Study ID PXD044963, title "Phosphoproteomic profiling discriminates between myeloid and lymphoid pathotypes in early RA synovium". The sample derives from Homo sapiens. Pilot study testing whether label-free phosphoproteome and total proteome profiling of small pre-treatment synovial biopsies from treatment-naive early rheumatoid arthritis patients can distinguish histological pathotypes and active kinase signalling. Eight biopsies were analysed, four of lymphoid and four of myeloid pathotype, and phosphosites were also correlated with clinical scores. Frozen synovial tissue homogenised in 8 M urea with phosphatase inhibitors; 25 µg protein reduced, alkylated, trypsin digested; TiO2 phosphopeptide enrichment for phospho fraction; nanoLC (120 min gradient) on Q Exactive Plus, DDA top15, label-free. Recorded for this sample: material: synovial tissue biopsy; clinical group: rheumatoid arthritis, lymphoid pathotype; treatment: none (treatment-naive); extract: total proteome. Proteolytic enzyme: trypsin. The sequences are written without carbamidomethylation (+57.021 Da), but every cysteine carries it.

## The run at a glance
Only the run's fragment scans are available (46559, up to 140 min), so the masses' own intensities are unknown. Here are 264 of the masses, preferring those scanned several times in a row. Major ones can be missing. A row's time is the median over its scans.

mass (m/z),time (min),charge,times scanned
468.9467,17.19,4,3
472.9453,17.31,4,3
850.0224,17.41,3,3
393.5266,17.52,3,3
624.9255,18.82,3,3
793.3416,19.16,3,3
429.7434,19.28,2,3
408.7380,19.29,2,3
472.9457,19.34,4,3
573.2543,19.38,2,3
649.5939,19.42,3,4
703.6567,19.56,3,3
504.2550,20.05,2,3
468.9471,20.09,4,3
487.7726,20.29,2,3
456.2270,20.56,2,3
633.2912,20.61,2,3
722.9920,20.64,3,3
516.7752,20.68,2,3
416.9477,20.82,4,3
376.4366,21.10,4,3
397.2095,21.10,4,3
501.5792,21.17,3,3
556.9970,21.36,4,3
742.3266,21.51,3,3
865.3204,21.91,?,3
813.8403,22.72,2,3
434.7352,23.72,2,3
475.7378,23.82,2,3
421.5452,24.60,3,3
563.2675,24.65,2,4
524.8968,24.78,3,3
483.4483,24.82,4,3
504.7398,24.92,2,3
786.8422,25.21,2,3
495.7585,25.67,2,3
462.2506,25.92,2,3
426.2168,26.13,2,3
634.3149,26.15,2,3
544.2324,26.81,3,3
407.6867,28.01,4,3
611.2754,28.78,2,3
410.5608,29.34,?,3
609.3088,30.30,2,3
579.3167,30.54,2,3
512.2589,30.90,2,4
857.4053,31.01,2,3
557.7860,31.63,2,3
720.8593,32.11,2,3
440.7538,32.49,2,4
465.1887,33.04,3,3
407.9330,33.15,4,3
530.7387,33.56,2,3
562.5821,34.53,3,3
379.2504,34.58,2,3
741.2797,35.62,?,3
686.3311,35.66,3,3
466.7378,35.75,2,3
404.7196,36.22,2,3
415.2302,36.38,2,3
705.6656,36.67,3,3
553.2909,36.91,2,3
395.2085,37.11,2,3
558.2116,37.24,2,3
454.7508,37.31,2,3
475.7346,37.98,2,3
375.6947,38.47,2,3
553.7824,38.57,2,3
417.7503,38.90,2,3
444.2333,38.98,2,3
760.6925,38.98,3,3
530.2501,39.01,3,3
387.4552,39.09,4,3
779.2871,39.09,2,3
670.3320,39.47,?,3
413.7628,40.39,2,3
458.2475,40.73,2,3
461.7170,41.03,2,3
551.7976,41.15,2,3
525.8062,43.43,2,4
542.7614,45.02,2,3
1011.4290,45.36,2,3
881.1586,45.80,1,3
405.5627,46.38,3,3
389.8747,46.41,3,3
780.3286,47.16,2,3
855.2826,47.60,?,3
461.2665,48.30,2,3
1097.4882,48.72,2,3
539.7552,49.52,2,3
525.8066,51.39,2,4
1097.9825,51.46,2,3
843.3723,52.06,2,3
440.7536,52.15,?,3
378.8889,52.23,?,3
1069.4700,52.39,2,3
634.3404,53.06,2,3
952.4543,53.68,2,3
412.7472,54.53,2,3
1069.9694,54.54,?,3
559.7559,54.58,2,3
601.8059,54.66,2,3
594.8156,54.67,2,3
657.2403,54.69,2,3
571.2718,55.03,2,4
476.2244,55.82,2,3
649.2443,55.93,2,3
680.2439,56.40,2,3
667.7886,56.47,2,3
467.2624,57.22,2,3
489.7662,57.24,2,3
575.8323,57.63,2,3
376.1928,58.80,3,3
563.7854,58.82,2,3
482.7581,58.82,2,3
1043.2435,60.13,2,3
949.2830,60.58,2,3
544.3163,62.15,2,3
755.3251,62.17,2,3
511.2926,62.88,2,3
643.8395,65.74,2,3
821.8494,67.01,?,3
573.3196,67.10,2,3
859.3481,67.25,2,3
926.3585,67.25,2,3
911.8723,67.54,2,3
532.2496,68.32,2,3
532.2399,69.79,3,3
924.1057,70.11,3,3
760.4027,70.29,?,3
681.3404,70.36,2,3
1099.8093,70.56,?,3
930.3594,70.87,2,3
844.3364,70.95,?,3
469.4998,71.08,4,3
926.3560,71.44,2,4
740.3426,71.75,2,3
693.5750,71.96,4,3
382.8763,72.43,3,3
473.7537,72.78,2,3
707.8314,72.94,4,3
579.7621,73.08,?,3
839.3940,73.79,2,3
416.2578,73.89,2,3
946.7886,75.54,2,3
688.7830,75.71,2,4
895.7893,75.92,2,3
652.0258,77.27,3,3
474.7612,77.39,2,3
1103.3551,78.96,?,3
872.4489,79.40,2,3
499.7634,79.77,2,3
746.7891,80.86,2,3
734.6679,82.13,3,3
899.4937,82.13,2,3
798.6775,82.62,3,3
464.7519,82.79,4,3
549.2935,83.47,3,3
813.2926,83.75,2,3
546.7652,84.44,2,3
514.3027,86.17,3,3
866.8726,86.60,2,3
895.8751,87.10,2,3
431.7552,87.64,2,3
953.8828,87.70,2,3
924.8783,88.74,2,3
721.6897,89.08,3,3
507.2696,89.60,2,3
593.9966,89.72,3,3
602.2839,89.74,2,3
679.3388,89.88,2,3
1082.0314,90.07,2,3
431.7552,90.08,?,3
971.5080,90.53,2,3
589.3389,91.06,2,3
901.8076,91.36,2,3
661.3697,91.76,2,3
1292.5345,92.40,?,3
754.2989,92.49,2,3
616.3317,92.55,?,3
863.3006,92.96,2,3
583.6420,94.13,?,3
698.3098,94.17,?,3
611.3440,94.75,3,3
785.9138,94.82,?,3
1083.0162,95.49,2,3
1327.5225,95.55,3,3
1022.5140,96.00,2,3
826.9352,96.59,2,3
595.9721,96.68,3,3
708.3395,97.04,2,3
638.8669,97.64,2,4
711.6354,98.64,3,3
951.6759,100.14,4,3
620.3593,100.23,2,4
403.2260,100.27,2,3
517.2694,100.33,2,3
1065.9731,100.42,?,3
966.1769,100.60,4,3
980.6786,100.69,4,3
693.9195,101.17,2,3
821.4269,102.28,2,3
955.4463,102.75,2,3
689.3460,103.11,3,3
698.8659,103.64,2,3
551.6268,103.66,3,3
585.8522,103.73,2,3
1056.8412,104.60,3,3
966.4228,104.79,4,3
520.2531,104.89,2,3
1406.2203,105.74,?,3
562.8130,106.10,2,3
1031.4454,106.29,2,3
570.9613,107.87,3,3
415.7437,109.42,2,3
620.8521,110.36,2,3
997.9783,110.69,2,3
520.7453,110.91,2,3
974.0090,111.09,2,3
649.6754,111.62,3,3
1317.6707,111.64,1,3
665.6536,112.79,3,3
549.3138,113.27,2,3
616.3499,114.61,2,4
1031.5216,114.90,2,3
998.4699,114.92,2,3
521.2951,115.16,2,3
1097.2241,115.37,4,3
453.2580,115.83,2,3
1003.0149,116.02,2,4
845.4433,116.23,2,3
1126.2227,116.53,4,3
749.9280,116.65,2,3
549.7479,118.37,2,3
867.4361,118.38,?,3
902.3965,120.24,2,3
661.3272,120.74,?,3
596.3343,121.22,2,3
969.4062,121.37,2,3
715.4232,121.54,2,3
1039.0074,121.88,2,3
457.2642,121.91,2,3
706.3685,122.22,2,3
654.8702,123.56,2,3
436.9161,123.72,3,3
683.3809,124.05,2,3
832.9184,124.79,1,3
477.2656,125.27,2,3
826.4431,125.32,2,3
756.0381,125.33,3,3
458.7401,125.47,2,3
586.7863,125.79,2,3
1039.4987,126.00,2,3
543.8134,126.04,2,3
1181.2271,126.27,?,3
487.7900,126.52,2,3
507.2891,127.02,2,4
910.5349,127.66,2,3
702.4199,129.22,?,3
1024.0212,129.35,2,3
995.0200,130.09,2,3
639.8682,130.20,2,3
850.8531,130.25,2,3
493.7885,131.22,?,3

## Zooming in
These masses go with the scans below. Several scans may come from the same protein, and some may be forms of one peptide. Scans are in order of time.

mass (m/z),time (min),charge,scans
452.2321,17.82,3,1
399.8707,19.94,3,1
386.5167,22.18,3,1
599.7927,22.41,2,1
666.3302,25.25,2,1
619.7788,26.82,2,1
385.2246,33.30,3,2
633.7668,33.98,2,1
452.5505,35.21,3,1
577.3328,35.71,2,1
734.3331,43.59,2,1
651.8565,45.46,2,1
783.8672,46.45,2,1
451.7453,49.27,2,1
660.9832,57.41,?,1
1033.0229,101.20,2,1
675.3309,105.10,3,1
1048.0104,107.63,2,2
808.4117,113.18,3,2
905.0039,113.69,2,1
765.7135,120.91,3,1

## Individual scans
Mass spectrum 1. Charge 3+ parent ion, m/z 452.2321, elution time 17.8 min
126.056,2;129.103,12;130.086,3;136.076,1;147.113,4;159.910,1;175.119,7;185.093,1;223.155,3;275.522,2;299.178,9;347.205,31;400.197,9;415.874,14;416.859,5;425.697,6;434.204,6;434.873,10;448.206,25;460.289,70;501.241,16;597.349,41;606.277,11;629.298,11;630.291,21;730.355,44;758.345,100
Candidate peptides: {"RENTQ(+0.98)QHITAR": 0.60, "RENTQQ(+0.98)HITAR": 0.35}
Protein: Cathepsin G (CTSG, P08311)
Annotation, assuming the first: 175.119 is y1 | 299.178 is y5(2+) | 347.205 is y3 | 400.197 is b3 | 448.206 is b7(2+) | 460.289 is y4 | 501.241 is b4 | 597.349 is y5 | 630.291 is b5 | 730.355 is a6 | 758.345 is b6

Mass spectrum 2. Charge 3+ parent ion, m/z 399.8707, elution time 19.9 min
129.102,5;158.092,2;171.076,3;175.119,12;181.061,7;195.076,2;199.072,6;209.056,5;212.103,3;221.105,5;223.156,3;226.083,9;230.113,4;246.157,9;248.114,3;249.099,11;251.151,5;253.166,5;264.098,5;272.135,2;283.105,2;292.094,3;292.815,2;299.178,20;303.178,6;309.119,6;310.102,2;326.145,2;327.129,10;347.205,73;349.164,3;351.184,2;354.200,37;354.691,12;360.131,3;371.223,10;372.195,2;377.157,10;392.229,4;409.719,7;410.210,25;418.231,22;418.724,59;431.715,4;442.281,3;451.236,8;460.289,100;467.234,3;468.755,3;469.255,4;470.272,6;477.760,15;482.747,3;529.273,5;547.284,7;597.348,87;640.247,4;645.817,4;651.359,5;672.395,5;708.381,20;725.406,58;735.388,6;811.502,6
Candidate peptides: {"ENTQQHITAR": 0.99}
Protein: Cathepsin G (CTSG, P08311)
Annotation: 158.092 is y1-NH3 | 175.119 is y1 | 212.103 is internal TQ-H2O | 223.156 is internal HI-CO | 226.083 is b2-H2O | 230.113 is internal TQ | 246.157 is y2 | 251.151 is internal HI | 299.178 is y5(2+) | 327.129 is b3-H2O | 347.205 is y3 | 354.200 is y6-H2O(2+) | 354.691 is y6-NH3(2+) | 418.231 is y7-H2O(2+) | 418.724 is y7-NH3(2+) | 442.281 is y4-H2O | 460.289 is y4 | 468.755 is y8-H2O(2+) | 477.760 is y8(2+) | 597.348 is y5 | 708.381 is y6-NH3 | 725.406 is y6

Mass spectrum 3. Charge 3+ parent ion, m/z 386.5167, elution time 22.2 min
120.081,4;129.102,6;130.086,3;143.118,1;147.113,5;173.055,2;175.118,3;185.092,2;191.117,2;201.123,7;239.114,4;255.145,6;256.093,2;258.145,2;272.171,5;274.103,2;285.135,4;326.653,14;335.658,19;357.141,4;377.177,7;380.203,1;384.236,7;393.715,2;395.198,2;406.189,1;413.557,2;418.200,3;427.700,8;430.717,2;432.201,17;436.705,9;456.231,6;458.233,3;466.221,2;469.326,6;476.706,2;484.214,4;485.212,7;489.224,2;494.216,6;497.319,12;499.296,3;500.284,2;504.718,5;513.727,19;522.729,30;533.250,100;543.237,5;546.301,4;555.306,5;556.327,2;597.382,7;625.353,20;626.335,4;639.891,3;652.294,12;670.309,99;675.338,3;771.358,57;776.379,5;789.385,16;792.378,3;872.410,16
Candidate peptides: {"LGDTTHTCPR": 0.99}
Protein: Immunoglobulin heavy constant gamma 3 (IGHG3, P01860)
Annotation: 143.118 is a2 | 173.055 is internal GD | 175.118 is y1 | 239.114 is internal TH | 255.145 is y2-NH3 | 256.093 is internal GDT-H2O | 258.145 is a3 | 272.171 is y2 | 274.103 is internal GDT | 326.653 is y5-H2O(2+) | 335.658 is y5(2+) | 377.177 is y6-H2O(2+) | 427.700 is y7-H2O(2+) | 432.201 is y3 | 436.705 is y7(2+) | 485.212 is y8-H2O(2+) | 494.216 is y8(2+) | 513.727 is y9-H2O(2+) | 522.729 is y9(2+) | 533.250 is y4 | 652.294 is y5-H2O | 670.309 is y5 | 771.358 is y6 | 872.410 is y7

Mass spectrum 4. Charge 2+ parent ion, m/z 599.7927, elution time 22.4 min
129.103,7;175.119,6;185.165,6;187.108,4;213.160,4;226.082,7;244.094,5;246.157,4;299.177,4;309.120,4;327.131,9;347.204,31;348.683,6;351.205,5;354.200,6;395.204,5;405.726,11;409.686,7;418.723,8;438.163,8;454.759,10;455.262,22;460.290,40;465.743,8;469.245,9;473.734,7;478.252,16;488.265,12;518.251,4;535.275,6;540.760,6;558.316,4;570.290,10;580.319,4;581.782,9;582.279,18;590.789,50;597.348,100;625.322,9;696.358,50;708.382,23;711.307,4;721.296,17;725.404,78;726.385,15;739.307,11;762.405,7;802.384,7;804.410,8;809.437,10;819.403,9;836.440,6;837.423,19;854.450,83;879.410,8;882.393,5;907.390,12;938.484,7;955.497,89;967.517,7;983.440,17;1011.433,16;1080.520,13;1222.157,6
Compared with scan 2, the neutral mass is about 0.98 Da heavier. Shared peaks include scan 2's y1, y2, y3, y4, y5, y5(2+) and y6. Shifted by that mass, divided by the ion's charge: scan 2's y8(2+) to 478.252.
Candidate peptides: {"ENTQ(+0.98)QHITAR": 0.60, "ENTQQ(+0.98)HITAR": 0.40}
Protein: Cathepsin G (CTSG, P08311)
Annotation, assuming the first: 175.119 is y1 | 226.082 is b2-H2O | 244.094 is b2 | 246.157 is y2 | 299.177 is y5(2+) | 327.131 is b3-H2O | 347.204 is y3 | 354.200 is y6-H2O(2+) | 418.723 is y7-H2O(2+) | 460.290 is y4 | 469.245 is y8-H2O(2+) | 478.252 is y8(2+) | 535.275 is y9(2+) | 580.319 is y5-NH3 | 590.789 is p-H2O(2+) | 597.348 is y5 | 708.382 is y6-NH3 | 711.307 is a6 | 721.296 is b6-H2O | 725.404 is y6 | 739.307 is b6 | 836.440 is y7-H2O | 837.423 is y7-NH3 | 854.450 is y7 | 955.497 is y8

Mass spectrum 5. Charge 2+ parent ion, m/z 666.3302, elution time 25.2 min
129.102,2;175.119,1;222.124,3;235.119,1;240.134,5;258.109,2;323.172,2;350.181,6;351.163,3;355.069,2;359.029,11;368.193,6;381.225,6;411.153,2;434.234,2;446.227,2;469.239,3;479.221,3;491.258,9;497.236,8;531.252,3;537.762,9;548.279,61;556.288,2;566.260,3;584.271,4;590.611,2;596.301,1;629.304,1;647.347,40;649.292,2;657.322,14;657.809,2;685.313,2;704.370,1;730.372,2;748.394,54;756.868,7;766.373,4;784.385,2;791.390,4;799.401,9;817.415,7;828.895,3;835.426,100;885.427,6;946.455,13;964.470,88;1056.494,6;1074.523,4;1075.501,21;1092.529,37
Candidate peptides: {"(-17.03)-QKQESTVGGGTTR": 0.99}
Protein: Collagen alpha-1(XIV) chain (COL14A1, Q05707)
Annotation: 175.119 is y1 | 222.124 is b2-H2O | 240.134 is b2 | 258.109 is internal QE | 350.181 is b3-H2O | 351.163 is b3-NH3 | 368.193 is b3 | 434.234 is y4 | 469.239 is a4 | 479.221 is b4-H2O | 491.258 is y5 | 497.236 is b4 | 531.252 is y6-NH3 | 537.762 is y11-H2O(2+) | 548.279 is y6 | 566.260 is b5-H2O | 584.271 is b5 | 647.347 is y7 | 657.322 is p-H2O(2+) | 685.313 is b6 | 748.394 is y8 | 766.373 is b7-H2O | 784.385 is b7 | 817.415 is y9-H2O | 835.426 is y9 | 946.455 is y10-H2O | 964.470 is y10 | 1056.494 is b11 | 1074.523 is y11-H2O | 1075.501 is y11-NH3 | 1092.529 is y11

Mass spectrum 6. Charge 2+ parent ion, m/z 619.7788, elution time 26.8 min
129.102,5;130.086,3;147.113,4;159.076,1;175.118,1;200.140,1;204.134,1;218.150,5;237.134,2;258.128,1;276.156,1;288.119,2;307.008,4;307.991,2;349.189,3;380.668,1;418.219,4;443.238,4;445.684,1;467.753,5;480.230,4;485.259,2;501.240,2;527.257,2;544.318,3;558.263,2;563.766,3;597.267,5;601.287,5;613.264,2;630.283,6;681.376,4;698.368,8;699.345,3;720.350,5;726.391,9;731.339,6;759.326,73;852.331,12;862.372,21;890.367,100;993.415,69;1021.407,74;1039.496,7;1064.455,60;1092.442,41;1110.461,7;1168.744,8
Candidate peptides: {"SRQEEEMMAK": 0.99}
Protein: Myosin-9 (MYH9, P35579)
Annotation: 129.102 is y1-H2O | 130.086 is y1-NH3 | 147.113 is y1 | 200.140 is y2-H2O | 218.150 is y2 | 349.189 is y3 | 445.684 is b7(2+) | 480.230 is y4 | 501.240 is b4 | 630.283 is b5 | 759.326 is b6 | 862.372 is a7 | 890.367 is b7 | 993.415 is a8 | 1021.407 is b8 | 1064.455 is a9 | 1092.442 is b9

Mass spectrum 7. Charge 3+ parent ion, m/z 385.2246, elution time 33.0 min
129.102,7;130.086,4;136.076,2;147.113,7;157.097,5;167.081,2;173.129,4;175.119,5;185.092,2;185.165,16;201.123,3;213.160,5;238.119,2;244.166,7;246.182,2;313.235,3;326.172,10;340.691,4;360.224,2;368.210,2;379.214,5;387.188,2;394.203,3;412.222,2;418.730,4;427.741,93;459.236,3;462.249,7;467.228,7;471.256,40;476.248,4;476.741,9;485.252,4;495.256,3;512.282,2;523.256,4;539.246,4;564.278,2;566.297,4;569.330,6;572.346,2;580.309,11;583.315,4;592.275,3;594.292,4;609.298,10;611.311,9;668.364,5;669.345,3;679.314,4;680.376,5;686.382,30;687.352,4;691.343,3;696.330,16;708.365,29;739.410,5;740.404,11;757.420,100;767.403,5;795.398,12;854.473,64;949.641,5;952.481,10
Candidate peptides: {"VLSPAD(-18.01)KTNVK": 0.75, "VLSPADKT(-18.01)NVK": 0.10}
Protein: Hemoglobin subunit alpha (HBA1, P69905) (or a close relative)
Annotation, assuming the first: 129.102 is y1-H2O | 130.086 is y1-NH3 | 147.113 is y1 | 157.097 is internal SP-CO | 167.081 is internal SP-H2O | 173.129 is internal LS-CO | 185.092 is internal SP | 185.165 is a2 | 201.123 is internal LS | 213.160 is b2 | 246.182 is y2 | 360.224 is y3 | 379.214 is y7(2+) | 418.730 is y8-H2O(2+) | 427.741 is y8(2+) | 462.249 is y9-H2O(2+) | 471.256 is y9(2+) | 495.256 is internal PAD(-18.01)KT | 572.346 is y5-NH3 | 609.298 is internal PAD(-18.01)KTN | 686.382 is y6 | 739.410 is y7-H2O | 757.420 is y7 | 854.473 is y8

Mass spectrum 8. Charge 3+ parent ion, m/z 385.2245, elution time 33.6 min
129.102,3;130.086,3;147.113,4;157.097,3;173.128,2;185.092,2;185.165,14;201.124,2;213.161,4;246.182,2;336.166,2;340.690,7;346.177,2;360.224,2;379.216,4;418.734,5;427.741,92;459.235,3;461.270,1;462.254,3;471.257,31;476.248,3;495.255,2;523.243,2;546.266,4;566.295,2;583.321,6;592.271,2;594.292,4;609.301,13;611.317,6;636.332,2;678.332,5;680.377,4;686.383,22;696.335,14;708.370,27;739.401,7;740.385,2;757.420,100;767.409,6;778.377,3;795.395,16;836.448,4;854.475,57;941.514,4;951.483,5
Candidate peptides: {"VLSPAD(-18.01)KTNVK": 0.90}
Protein: Hemoglobin subunit alpha (HBA1, P69905) (or a close relative)
Annotation: 129.102 is y1-H2O | 130.086 is y1-NH3 | 147.113 is y1 | 157.097 is internal SP-CO | 173.128 is internal LS-CO | 185.092 is internal SP | 185.165 is a2 | 201.124 is internal LS | 213.161 is b2 | 246.182 is y2 | 360.224 is y3 | 379.216 is y7(2+) | 418.734 is y8-H2O(2+) | 427.741 is y8(2+) | 461.270 is y4 | 462.254 is y9-H2O(2+) | 471.257 is y9(2+) | 495.255 is internal PAD(-18.01)KT | 609.301 is internal PAD(-18.01)KTN | 686.383 is y6 | 757.420 is y7 | 854.475 is y8 | 941.514 is y9

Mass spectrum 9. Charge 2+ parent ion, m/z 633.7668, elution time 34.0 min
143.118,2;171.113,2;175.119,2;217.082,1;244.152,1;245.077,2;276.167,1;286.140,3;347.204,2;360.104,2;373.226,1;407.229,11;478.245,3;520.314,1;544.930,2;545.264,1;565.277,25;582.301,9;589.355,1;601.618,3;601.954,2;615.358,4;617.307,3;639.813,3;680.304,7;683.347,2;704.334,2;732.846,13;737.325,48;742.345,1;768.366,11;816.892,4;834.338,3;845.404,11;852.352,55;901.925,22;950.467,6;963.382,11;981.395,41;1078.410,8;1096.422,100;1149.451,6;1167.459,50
Candidate peptides: {"VADQ(+0.98)DGDSMATR": 0.99}
Protein: Reticulocalbin-3 (RCN3, Q96D15)
Annotation: 143.118 is a2 | 171.113 is b2 | 175.119 is y1 | 217.082 is internal DQ(+0.98)-CO | 245.077 is internal DQ(+0.98) | 276.167 is y2 | 286.140 is b3 | 347.204 is y3 | 360.104 is internal DQ(+0.98)D | 478.245 is y4 | 565.277 is y5 | 680.304 is y6 | 737.325 is y7 | 834.338 is y8-H2O | 852.352 is y8 | 963.382 is y9-H2O | 981.395 is y9 | 1078.410 is y10-H2O | 1096.422 is y10 | 1149.451 is y11-H2O | 1167.459 is y11

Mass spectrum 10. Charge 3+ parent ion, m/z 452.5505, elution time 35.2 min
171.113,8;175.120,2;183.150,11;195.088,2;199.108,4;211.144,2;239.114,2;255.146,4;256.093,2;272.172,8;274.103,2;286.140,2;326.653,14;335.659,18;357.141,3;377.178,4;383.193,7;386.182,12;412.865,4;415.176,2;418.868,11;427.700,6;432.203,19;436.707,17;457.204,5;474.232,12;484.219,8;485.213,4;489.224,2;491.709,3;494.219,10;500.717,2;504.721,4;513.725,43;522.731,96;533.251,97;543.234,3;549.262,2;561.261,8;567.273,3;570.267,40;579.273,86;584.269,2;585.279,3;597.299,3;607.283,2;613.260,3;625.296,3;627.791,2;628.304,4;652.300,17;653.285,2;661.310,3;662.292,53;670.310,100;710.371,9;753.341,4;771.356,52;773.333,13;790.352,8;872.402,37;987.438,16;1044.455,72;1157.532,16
Compared with scan 3, this peptide measures about 198.10 Da heavier. Shared peaks include that scan's y4, y5, y5(2+), y6, y7, y7(2+), y8(2+) and y9(2+).
Candidate peptides: {"TPLGDTTHTCPR": 0.99}
Protein: Immunoglobulin heavy constant gamma 3 (IGHG3, P01860)
Annotation: 171.113 is a2 | 175.120 is y1 | 183.150 is internal PL-CO | 199.108 is b2 | 211.144 is internal PL | 239.114 is internal TH | 255.146 is y2-NH3 | 256.093 is internal GDT-H2O | 272.172 is y2 | 274.103 is internal GDT | 286.140 is internal LGD | 326.653 is y5-H2O(2+) | 335.659 is y5(2+) | 377.178 is y6-H2O(2+) | 383.193 is internal PLGD | 386.182 is y6(2+) | 415.176 is y3-NH3 | 418.868 is y11(3+) | 427.700 is y7-H2O(2+) | 432.203 is y3 | 436.707 is y7(2+) | 485.213 is y8-H2O(2+) | 494.219 is y8(2+) | 513.725 is y9-H2O(2+) | 522.731 is y9(2+) | 533.251 is y4 | 567.273 is b6-H2O | 570.267 is y10-H2O(2+) | 579.273 is y10(2+) | 652.300 is y5-H2O | 653.285 is y5-NH3 | 670.310 is y5 | 753.341 is y6-H2O | 771.356 is y6 | 872.402 is y7 | 987.438 is y8 | 1044.455 is y9 | 1157.532 is y10

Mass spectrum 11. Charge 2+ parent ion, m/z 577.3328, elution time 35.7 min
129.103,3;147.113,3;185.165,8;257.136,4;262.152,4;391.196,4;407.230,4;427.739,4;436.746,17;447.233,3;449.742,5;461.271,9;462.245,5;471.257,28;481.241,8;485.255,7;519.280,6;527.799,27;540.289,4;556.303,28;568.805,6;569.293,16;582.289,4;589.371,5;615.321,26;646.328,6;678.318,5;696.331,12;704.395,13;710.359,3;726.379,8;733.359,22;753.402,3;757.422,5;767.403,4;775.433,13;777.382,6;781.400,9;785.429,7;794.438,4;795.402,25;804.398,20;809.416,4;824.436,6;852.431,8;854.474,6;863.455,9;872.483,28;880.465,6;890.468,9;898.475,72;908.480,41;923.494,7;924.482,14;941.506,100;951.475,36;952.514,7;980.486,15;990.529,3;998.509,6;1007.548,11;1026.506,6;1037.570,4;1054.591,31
Same neutral mass as scan 8, at another charge, but 2 min later. A modification may sit on another residue here, which would move the fragments between the two sites. Recurring here: that scan's y1, y4, y9 and y9(2+).
Candidate peptides: {"VLS(-18.01)PADKTNVK": 0.90}
Protein: Hemoglobin subunit alpha (HBA1, P69905) (or a close relative)
Annotation: 129.103 is y1-H2O | 147.113 is y1 | 185.165 is a2 | 427.739 is y8-H2O(2+) | 436.746 is y8(2+) | 461.271 is y4 | 471.257 is y9(2+) | 519.280 is y10-NH3(2+) | 527.799 is y10(2+) | 589.371 is y5 | 704.395 is y6 | 757.422 is y7-H2O | 775.433 is y7 | 794.438 is b8 | 854.474 is y8-H2O | 872.483 is y8 | 890.468 is b9-H2O | 908.480 is b9 | 923.494 is y9-H2O | 924.482 is y9-NH3 | 941.506 is y9 | 990.529 is b10-NH3 | 1007.548 is b10 | 1037.570 is y10-NH3 | 1054.591 is y10

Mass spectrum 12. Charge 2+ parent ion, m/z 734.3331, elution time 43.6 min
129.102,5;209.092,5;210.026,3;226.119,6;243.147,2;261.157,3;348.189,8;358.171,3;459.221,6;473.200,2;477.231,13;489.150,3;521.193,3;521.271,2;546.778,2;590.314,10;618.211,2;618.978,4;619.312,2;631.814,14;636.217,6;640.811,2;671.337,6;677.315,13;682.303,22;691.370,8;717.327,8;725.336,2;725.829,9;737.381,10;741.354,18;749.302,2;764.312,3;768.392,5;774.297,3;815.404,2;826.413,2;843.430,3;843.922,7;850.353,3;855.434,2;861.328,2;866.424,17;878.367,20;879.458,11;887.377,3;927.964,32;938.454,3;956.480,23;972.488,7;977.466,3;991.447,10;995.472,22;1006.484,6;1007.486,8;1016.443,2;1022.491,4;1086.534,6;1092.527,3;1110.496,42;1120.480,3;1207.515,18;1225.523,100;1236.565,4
Candidate peptides: {"NKDDEEFIESNK": 0.99}
Protein: Ceruloplasmin (CP, P00450)
Annotation: 129.102 is y1-H2O | 226.119 is b2-NH3 | 243.147 is b2 | 261.157 is y2 | 348.189 is y3 | 358.171 is b3 | 459.221 is y4-H2O | 473.200 is b4 | 477.231 is y4 | 489.150 is internal DDEE | 521.193 is internal DEEF | 590.314 is y5 | 677.315 is y11(2+) | 725.336 is p-H2O(2+) | 725.829 is p-NH3(2+) | 737.381 is y6 | 861.328 is b7-NH3 | 866.424 is y7 | 977.466 is y8-H2O | 991.447 is b8 | 995.472 is y8 | 1110.496 is y9 | 1120.480 is b9 | 1207.515 is b10 | 1225.523 is y10

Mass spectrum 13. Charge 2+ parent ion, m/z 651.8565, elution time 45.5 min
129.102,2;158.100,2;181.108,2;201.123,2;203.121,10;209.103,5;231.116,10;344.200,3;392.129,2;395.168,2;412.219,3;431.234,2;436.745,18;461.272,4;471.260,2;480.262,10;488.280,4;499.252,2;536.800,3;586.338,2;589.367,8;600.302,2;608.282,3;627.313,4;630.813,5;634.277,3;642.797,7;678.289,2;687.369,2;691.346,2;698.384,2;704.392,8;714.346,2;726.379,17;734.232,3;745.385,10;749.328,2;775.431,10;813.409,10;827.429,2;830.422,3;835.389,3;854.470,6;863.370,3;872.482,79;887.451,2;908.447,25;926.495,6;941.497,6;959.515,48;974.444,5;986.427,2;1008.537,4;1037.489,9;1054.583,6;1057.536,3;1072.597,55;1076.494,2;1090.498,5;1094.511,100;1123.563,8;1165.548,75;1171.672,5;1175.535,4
Compared with scan 11, this peptide measures about 149.05 Da heavier. Recurring here: scan 11's y4, y5, y6, y7, y8 and y8(2+). Shifted by that mass: scan 11's b9 to 1057.536 (b10 here).
Candidate peptides: {"MVLSPADKTNVK": 0.99}
Protein: Hemoglobin subunit alpha (HBA1, P69905) (or a close relative)
Annotation: 129.102 is y1-H2O | 201.123 is internal LS | 203.121 is a2 | 231.116 is b2 | 344.200 is b3 | 412.219 is internal PADK | 431.234 is b4 | 436.745 is y8(2+) | 461.272 is y4 | 471.260 is y9-H2O(2+) | 480.262 is y9(2+) | 536.800 is y10(2+) | 586.338 is y11(2+) | 589.367 is y5 | 627.313 is internal PADKTN | 687.369 is y6-NH3 | 704.392 is y6 | 714.346 is b7 | 775.431 is y7 | 854.470 is y8-H2O | 872.482 is y8 | 941.497 is y9-H2O | 959.515 is y9 | 1054.583 is y10-H2O | 1057.536 is b10 | 1072.597 is y10 | 1171.672 is y11

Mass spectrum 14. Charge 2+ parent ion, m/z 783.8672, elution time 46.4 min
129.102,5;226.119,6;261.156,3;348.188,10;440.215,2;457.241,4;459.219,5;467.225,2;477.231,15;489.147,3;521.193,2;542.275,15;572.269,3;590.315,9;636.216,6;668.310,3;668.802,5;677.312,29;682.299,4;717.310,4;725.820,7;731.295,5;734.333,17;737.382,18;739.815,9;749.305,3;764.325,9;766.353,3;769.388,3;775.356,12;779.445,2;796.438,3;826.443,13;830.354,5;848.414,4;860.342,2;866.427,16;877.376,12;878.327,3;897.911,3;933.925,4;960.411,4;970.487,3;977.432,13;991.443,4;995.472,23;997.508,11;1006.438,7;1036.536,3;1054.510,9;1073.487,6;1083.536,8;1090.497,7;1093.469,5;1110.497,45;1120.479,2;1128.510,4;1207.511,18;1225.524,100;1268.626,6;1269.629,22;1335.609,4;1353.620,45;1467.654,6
Against scan 12, the neutral mass is about 99.07 Da heavier. The peaks in common include that scan's y4, y5, y6, y7, y8, y9, y10 and y11(2+). Moved by the same mass: that scan's b3 to 457.241 (b4 here), b4 to 572.269 (b5 here), b8 to 1090.497 (b9 here).
Candidate peptides: {"VNKDDEEFIESNK": 0.99}
Protein: Ceruloplasmin (CP, P00450)
Annotation: 129.102 is y1-H2O | 261.156 is y2 | 348.188 is y3 | 440.215 is b4-NH3 | 457.241 is b4 | 459.219 is y4-H2O | 477.231 is y4 | 489.147 is internal DDEE | 572.269 is b5 | 590.315 is y5 | 668.310 is y11-H2O(2+) | 668.802 is y11-NH3(2+) | 677.312 is y11(2+) | 725.820 is y12-NH3(2+) | 734.333 is y12(2+) | 737.382 is y6 | 775.356 is p-NH3(2+) | 830.354 is b7 | 848.414 is y7-H2O | 866.427 is y7 | 995.472 is y8 | 1073.487 is b9-NH3 | 1090.497 is b9 | 1093.469 is y9-NH3 | 1110.497 is y9 | 1207.511 is y10-H2O | 1225.524 is y10 | 1335.609 is y11-H2O | 1353.620 is y11 | 1467.654 is y12

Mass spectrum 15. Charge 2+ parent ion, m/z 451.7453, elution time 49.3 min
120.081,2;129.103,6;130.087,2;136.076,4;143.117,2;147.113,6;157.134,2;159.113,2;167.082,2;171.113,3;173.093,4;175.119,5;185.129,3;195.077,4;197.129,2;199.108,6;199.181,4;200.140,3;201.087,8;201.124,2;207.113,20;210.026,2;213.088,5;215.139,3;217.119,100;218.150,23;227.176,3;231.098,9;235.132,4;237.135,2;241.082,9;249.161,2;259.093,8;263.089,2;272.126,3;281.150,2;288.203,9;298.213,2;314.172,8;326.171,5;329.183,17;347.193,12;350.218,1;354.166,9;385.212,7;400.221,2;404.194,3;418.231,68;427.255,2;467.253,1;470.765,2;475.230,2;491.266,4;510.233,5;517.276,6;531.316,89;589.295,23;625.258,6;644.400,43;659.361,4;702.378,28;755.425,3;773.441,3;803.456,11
Candidate peptides: {"EEILAQ(+0.98)AK": 0.99}
Protein: Myosin-9 (MYH9, P35579)
Annotation: 129.103 is y1-H2O | 130.087 is y1-NH3 | 147.113 is y1 | 157.134 is internal LA-CO | 173.093 is internal AQ(+0.98)-CO | 185.129 is internal LA | 199.181 is internal IL-CO | 200.140 is y2-H2O | 201.087 is internal AQ(+0.98) | 201.124 is y2-NH3 | 218.150 is y2 | 227.176 is internal IL | 231.098 is a2 | 241.082 is b2-H2O | 259.093 is b2 | 272.126 is internal AQ(+0.98)A | 298.213 is internal ILA | 314.172 is internal LAQ(+0.98) | 329.183 is y3-H2O | 347.193 is y3 | 354.166 is b3-H2O | 385.212 is internal LAQ(+0.98)A | 400.221 is y4-H2O | 418.231 is y4 | 427.255 is internal EILA | 467.253 is b4-H2O | 531.316 is y5 | 644.400 is y6 | 755.425 is y7-H2O | 773.441 is y7

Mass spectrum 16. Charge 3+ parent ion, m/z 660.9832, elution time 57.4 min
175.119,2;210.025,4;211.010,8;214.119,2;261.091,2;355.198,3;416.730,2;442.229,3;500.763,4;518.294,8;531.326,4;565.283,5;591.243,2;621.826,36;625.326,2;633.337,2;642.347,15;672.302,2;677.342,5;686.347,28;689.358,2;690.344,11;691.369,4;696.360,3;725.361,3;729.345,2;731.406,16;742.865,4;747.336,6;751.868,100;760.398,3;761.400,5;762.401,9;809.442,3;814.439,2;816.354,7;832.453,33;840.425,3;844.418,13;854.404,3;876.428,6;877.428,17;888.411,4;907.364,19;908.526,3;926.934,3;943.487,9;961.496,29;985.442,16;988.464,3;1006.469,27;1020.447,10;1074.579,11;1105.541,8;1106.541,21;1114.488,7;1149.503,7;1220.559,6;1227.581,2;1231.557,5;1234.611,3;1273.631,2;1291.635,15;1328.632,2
Candidate peptides: {"KMEDSVGCLETAEEVKR": 0.99}
Protein: Myosin-9 (MYH9, P35579)
Annotation: 175.119 is y1 | 416.730 is y7(2+) | 531.326 is y4 | 591.243 is b5 | 672.302 is b6-H2O | 731.406 is y6 | 747.336 is b7 | 814.439 is y7-H2O | 832.453 is y7 | 907.364 is b8 | 926.934 is y16(2+) | 943.487 is y8-H2O | 961.496 is y8 | 1020.447 is b9 | 1074.579 is y9 | 1149.503 is b10 | 1234.611 is y10 | 1273.631 is y11-H2O | 1291.635 is y11

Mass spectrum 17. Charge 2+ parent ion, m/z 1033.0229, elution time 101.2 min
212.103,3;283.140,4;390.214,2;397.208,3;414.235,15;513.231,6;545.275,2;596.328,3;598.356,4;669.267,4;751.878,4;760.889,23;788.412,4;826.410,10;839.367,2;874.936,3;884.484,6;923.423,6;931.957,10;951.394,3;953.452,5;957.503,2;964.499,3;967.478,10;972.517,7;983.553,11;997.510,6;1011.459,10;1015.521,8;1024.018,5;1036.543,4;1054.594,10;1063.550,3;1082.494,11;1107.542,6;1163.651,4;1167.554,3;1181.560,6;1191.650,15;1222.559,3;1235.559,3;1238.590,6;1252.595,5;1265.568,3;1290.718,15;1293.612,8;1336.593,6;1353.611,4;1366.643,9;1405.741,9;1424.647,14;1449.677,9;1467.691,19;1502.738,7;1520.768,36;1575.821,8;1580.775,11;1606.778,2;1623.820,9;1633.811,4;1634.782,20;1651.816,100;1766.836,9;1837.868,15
Candidate peptides: {"KVADALTNAVAHVDDMPNAL": 0.99}
Protein: Hemoglobin subunit alpha (HBA1, P69905) (or a close relative)
Annotation: 212.103 is internal PN | 283.140 is internal PNA | 397.208 is b4-NH3 | 414.235 is b4 | 545.275 is y5 | 596.328 is b12(2+) | 598.356 is b6 | 751.878 is b15-H2O(2+) | 760.889 is b15(2+) | 826.410 is b16(2+) | 874.936 is b17(2+) | 884.484 is b9 | 931.957 is b18(2+) | 967.478 is b19(2+) | 983.553 is b10 | 1011.459 is y9 | 1024.018 is p-H2O(2+) | 1054.594 is b11 | 1082.494 is y10 | 1163.651 is a12 | 1181.560 is y11 | 1191.650 is b12 | 1252.595 is y12 | 1290.718 is b13 | 1366.643 is y13 | 1405.741 is b14 | 1449.677 is y14-H2O | 1467.691 is y14 | 1520.768 is b15 | 1580.775 is y15 | 1623.820 is a16 | 1633.811 is b16-H2O | 1634.782 is b16-NH3 | 1651.816 is b16 | 1766.836 is y17 | 1837.868 is y18

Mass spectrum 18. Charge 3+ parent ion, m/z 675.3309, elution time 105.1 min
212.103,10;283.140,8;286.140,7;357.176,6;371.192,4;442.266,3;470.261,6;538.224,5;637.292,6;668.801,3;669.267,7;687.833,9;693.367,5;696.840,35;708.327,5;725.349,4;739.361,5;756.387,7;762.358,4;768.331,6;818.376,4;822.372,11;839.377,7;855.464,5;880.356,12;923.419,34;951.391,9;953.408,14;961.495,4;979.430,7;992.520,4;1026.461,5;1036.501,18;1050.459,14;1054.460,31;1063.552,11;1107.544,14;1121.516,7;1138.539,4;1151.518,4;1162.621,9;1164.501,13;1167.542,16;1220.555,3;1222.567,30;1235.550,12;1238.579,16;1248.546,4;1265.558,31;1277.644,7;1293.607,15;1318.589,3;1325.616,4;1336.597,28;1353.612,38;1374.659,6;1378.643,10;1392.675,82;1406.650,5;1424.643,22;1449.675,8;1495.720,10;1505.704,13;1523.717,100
Candidate peptides: {"VADALTNAVAHVDDMPNALS": 0.99}
Protein: Hemoglobin subunit alpha (HBA1, P69905) (or a close relative)
Annotation: 283.140 is internal PNA | 286.140 is b3 | 357.176 is b4 | 371.192 is internal ADAL | 442.266 is a5 | 470.261 is b5 | 687.833 is b14-H2O(2+) | 696.840 is b14(2+) | 739.361 is b8-NH3 | 756.387 is b8 | 762.358 is b15(2+) | 855.464 is b9 | 1063.552 is b11 | 1151.518 is y11-H2O | 1162.621 is b12 | 1277.644 is b13 | 1374.659 is b14-H2O | 1392.675 is b14 | 1495.720 is a15 | 1505.704 is b15-H2O | 1523.717 is b15

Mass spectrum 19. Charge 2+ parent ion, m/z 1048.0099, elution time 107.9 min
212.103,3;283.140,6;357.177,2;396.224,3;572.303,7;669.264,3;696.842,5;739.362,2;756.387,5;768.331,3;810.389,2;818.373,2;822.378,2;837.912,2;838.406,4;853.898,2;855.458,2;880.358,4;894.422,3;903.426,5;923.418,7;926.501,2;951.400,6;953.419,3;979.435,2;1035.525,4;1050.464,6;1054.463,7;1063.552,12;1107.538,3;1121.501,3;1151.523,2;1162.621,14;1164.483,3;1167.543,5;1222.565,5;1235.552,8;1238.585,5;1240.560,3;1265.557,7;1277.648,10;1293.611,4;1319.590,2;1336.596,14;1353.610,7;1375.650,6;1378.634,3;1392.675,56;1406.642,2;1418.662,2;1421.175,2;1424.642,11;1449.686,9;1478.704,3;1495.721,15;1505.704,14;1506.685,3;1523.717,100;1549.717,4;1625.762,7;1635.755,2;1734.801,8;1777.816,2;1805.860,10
Compared with scan 18, this peptide measures about 71.03 Da heavier. The peaks in common include that scan's b8, b9, b11, b12, b13, b14, b14(2+) and b15.
Candidate peptides: {"VADALTNAVAHVDDMPNALSA": 0.99}
Protein: Hemoglobin subunit alpha (HBA1, P69905) (or a close relative)
Annotation: 212.103 is internal PN | 283.140 is internal PNA | 357.177 is b4 | 396.224 is internal PNAL | 572.303 is y6 | 696.842 is b14(2+) | 739.362 is b8-NH3 | 756.387 is b8 | 818.373 is y8 | 855.458 is b9 | 894.422 is b18-H2O(2+) | 903.426 is b18(2+) | 926.501 is b10 | 1063.552 is b11 | 1151.523 is y11-H2O | 1162.621 is b12 | 1240.560 is y12 | 1277.648 is b13 | 1375.650 is b14-NH3 | 1392.675 is b14 | 1495.721 is a15 | 1505.704 is b15-H2O | 1506.685 is b15-NH3 | 1523.717 is b15 | 1625.762 is y16 | 1734.801 is b17 | 1805.860 is b18

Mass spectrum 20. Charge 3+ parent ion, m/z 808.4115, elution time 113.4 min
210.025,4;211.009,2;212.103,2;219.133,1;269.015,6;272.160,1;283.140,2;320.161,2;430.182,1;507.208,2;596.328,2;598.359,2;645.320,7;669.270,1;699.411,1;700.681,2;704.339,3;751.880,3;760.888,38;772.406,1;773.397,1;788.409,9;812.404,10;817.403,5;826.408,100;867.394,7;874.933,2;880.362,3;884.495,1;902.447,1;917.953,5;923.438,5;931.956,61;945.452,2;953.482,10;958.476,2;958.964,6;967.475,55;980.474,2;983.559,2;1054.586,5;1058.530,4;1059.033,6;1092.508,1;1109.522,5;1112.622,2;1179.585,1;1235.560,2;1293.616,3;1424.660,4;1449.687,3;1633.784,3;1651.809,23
Compared with scan 17, this peptide measures about 358.18 Da heavier. The peaks in common include scan 17's b11, b12(2+), b15(2+), b16, b16(2+), b17(2+), b18(2+) and b19(2+).
Candidate peptides: {"KVADALTNAVAHVDDMPNALSALS": 0.99}
Protein: Hemoglobin subunit alpha (HBA1, P69905) (or a close relative)
Annotation: 212.103 is internal PN | 219.133 is y2 | 272.160 is y3-H2O | 283.140 is internal PNA | 596.328 is b12(2+) | 598.359 is b6 | 699.411 is b7 | 751.880 is b15-H2O(2+) | 760.888 is b15(2+) | 817.403 is b16-H2O(2+) | 826.408 is b16(2+) | 874.933 is b17(2+) | 923.438 is b18-NH3(2+) | 931.956 is b18(2+) | 958.476 is b19-H2O(2+) | 958.964 is b19-NH3(2+) | 967.475 is b19(2+) | 983.559 is b10 | 1054.586 is b11 | 1058.530 is b21-H2O(2+) | 1059.033 is b21-H2O(2+) iso1 | 1633.784 is b16-H2O | 1651.809 is b16

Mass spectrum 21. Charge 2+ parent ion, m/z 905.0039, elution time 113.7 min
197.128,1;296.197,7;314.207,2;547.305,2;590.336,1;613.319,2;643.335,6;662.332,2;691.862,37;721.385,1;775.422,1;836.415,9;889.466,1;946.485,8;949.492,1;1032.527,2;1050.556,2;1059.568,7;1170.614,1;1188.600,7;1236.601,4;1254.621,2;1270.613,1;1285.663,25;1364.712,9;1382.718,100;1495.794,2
Candidate peptides: {"LTVLPPELGNLDLTGQ(+0.98)K": 0.95}
Protein: Ras suppressor protein 1 (RSU1, Q15404)
Annotation: 197.128 is b2-H2O | 296.197 is b3-H2O | 314.207 is b3 | 547.305 is y5 | 643.335 is y12(2+) | 662.332 is y6 | 691.862 is y13(2+) | 775.422 is y7 | 889.466 is y8 | 946.485 is y9 | 1059.568 is y10 | 1188.600 is y11 | 1285.663 is y12 | 1364.712 is y13-H2O | 1382.718 is y13 | 1495.794 is y14

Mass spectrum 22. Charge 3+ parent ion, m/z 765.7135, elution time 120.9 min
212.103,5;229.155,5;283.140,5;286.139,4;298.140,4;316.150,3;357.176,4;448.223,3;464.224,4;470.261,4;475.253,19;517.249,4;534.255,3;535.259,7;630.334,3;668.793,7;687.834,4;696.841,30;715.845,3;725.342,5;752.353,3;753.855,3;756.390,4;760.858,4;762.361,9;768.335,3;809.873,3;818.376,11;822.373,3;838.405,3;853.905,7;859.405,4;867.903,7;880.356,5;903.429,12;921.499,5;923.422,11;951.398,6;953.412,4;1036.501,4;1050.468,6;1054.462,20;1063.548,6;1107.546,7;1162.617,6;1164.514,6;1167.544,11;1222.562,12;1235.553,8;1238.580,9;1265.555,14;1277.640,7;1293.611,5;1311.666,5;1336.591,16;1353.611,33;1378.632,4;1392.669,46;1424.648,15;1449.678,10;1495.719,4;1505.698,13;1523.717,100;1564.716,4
Against scan 20, this peptide measures about 128.09 Da lighter. Moved by the same mass, divided by the ion's charge: that scan's b6 to 470.261 (b5 here), b15(2+) to 696.841 (b14(2+) here), b16 to 1523.717 (b15 here), b16(2+) to 762.361 (b15(2+) here), b18(2+) to 867.903 (b17(2+) here).
Candidate peptides: {"VADALTNAVAHVDDMPNALSALS": 0.99}
Protein: Hemoglobin subunit alpha (HBA1, P69905) (or a close relative)
Annotation: 212.103 is internal PN | 283.140 is internal PNA | 286.139 is b3 | 357.176 is b4 | 470.261 is b5 | 687.834 is b14-H2O(2+) | 696.841 is b14(2+) | 753.855 is b15-NH3(2+) | 756.390 is b8 | 762.361 is b15(2+) | 853.905 is y17-H2O(2+) | 859.405 is b17-NH3(2+) | 867.903 is b17(2+) | 903.429 is b18(2+) | 1063.548 is b11 | 1162.617 is b12 | 1277.640 is b13 | 1392.669 is b14 | 1495.719 is a15 | 1505.698 is b15-H2O | 1523.717 is b15

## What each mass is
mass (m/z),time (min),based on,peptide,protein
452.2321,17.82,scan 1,RENTQ(+0.98)QHITAR (site uncertain),CTSG
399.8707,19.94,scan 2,ENTQQHITAR,CTSG
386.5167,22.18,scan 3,LGDTTHTCPR,IGHG3
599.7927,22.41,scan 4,ENTQ(+0.98)QHITAR (site uncertain),CTSG
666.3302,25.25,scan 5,(-17.03)-QKQESTVGGGTTR,COL14A1
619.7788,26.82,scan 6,SRQEEEMMAK,MYH9
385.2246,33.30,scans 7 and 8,VLSPAD(-18.01)KTNVK,HBA1 (or a close relative)
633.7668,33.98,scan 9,VADQ(+0.98)DGDSMATR,RCN3
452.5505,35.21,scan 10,TPLGDTTHTCPR,IGHG3
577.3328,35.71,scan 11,VLS(-18.01)PADKTNVK,HBA1 (or a close relative)
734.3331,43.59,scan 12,NKDDEEFIESNK,CP
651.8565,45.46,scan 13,MVLSPADKTNVK,HBA1 (or a close relative)
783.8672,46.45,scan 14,VNKDDEEFIESNK,CP
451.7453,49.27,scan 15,EEILAQ(+0.98)AK,MYH9
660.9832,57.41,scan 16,KMEDSVGCLETAEEVKR,MYH9
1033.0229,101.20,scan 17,KVADALTNAVAHVDDMPNAL,HBA1 (or a close relative)
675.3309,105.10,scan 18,VADALTNAVAHVDDMPNALS,HBA1 (or a close relative)
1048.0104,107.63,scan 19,VADALTNAVAHVDDMPNALSA,HBA1 (or a close relative)
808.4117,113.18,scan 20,KVADALTNAVAHVDDMPNALSALS,HBA1 (or a close relative)
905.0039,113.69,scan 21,LTVLPPELGNLDLTGQ(+0.98)K,RSU1
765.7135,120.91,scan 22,VADALTNAVAHVDDMPNALSALS,HBA1 (or a close relative)

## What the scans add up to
- Scans 1, 2 and 4: 2 peptides of Cathepsin G (CTSG, P08311). These scans cover residues 82-92 of its 255 residues.
- Scans 3 and 10: 2 peptides of Immunoglobulin heavy constant gamma 3 (IGHG3, P01860). These scans cover residues 102-113 of its 446 residues.
- Scans 6, 15 and 16: 3 peptides of Myosin-9 (MYH9, P35579). These scans cover residues 841-850, 1372-1388 and 1662-1669 of its 1960 residues.
- Scans 7, 8, 11, 13, 17, 18, 19, 20 and 22: 7 peptides of Hemoglobin subunit alpha (HBA1, P69905). These scans cover residues 1-12 and 62-85 of its 142 residues.
- Scans 12 and 14: 2 peptides of Ceruloplasmin (CP, P00450). These scans cover residues 945-957 of its 1065 residues.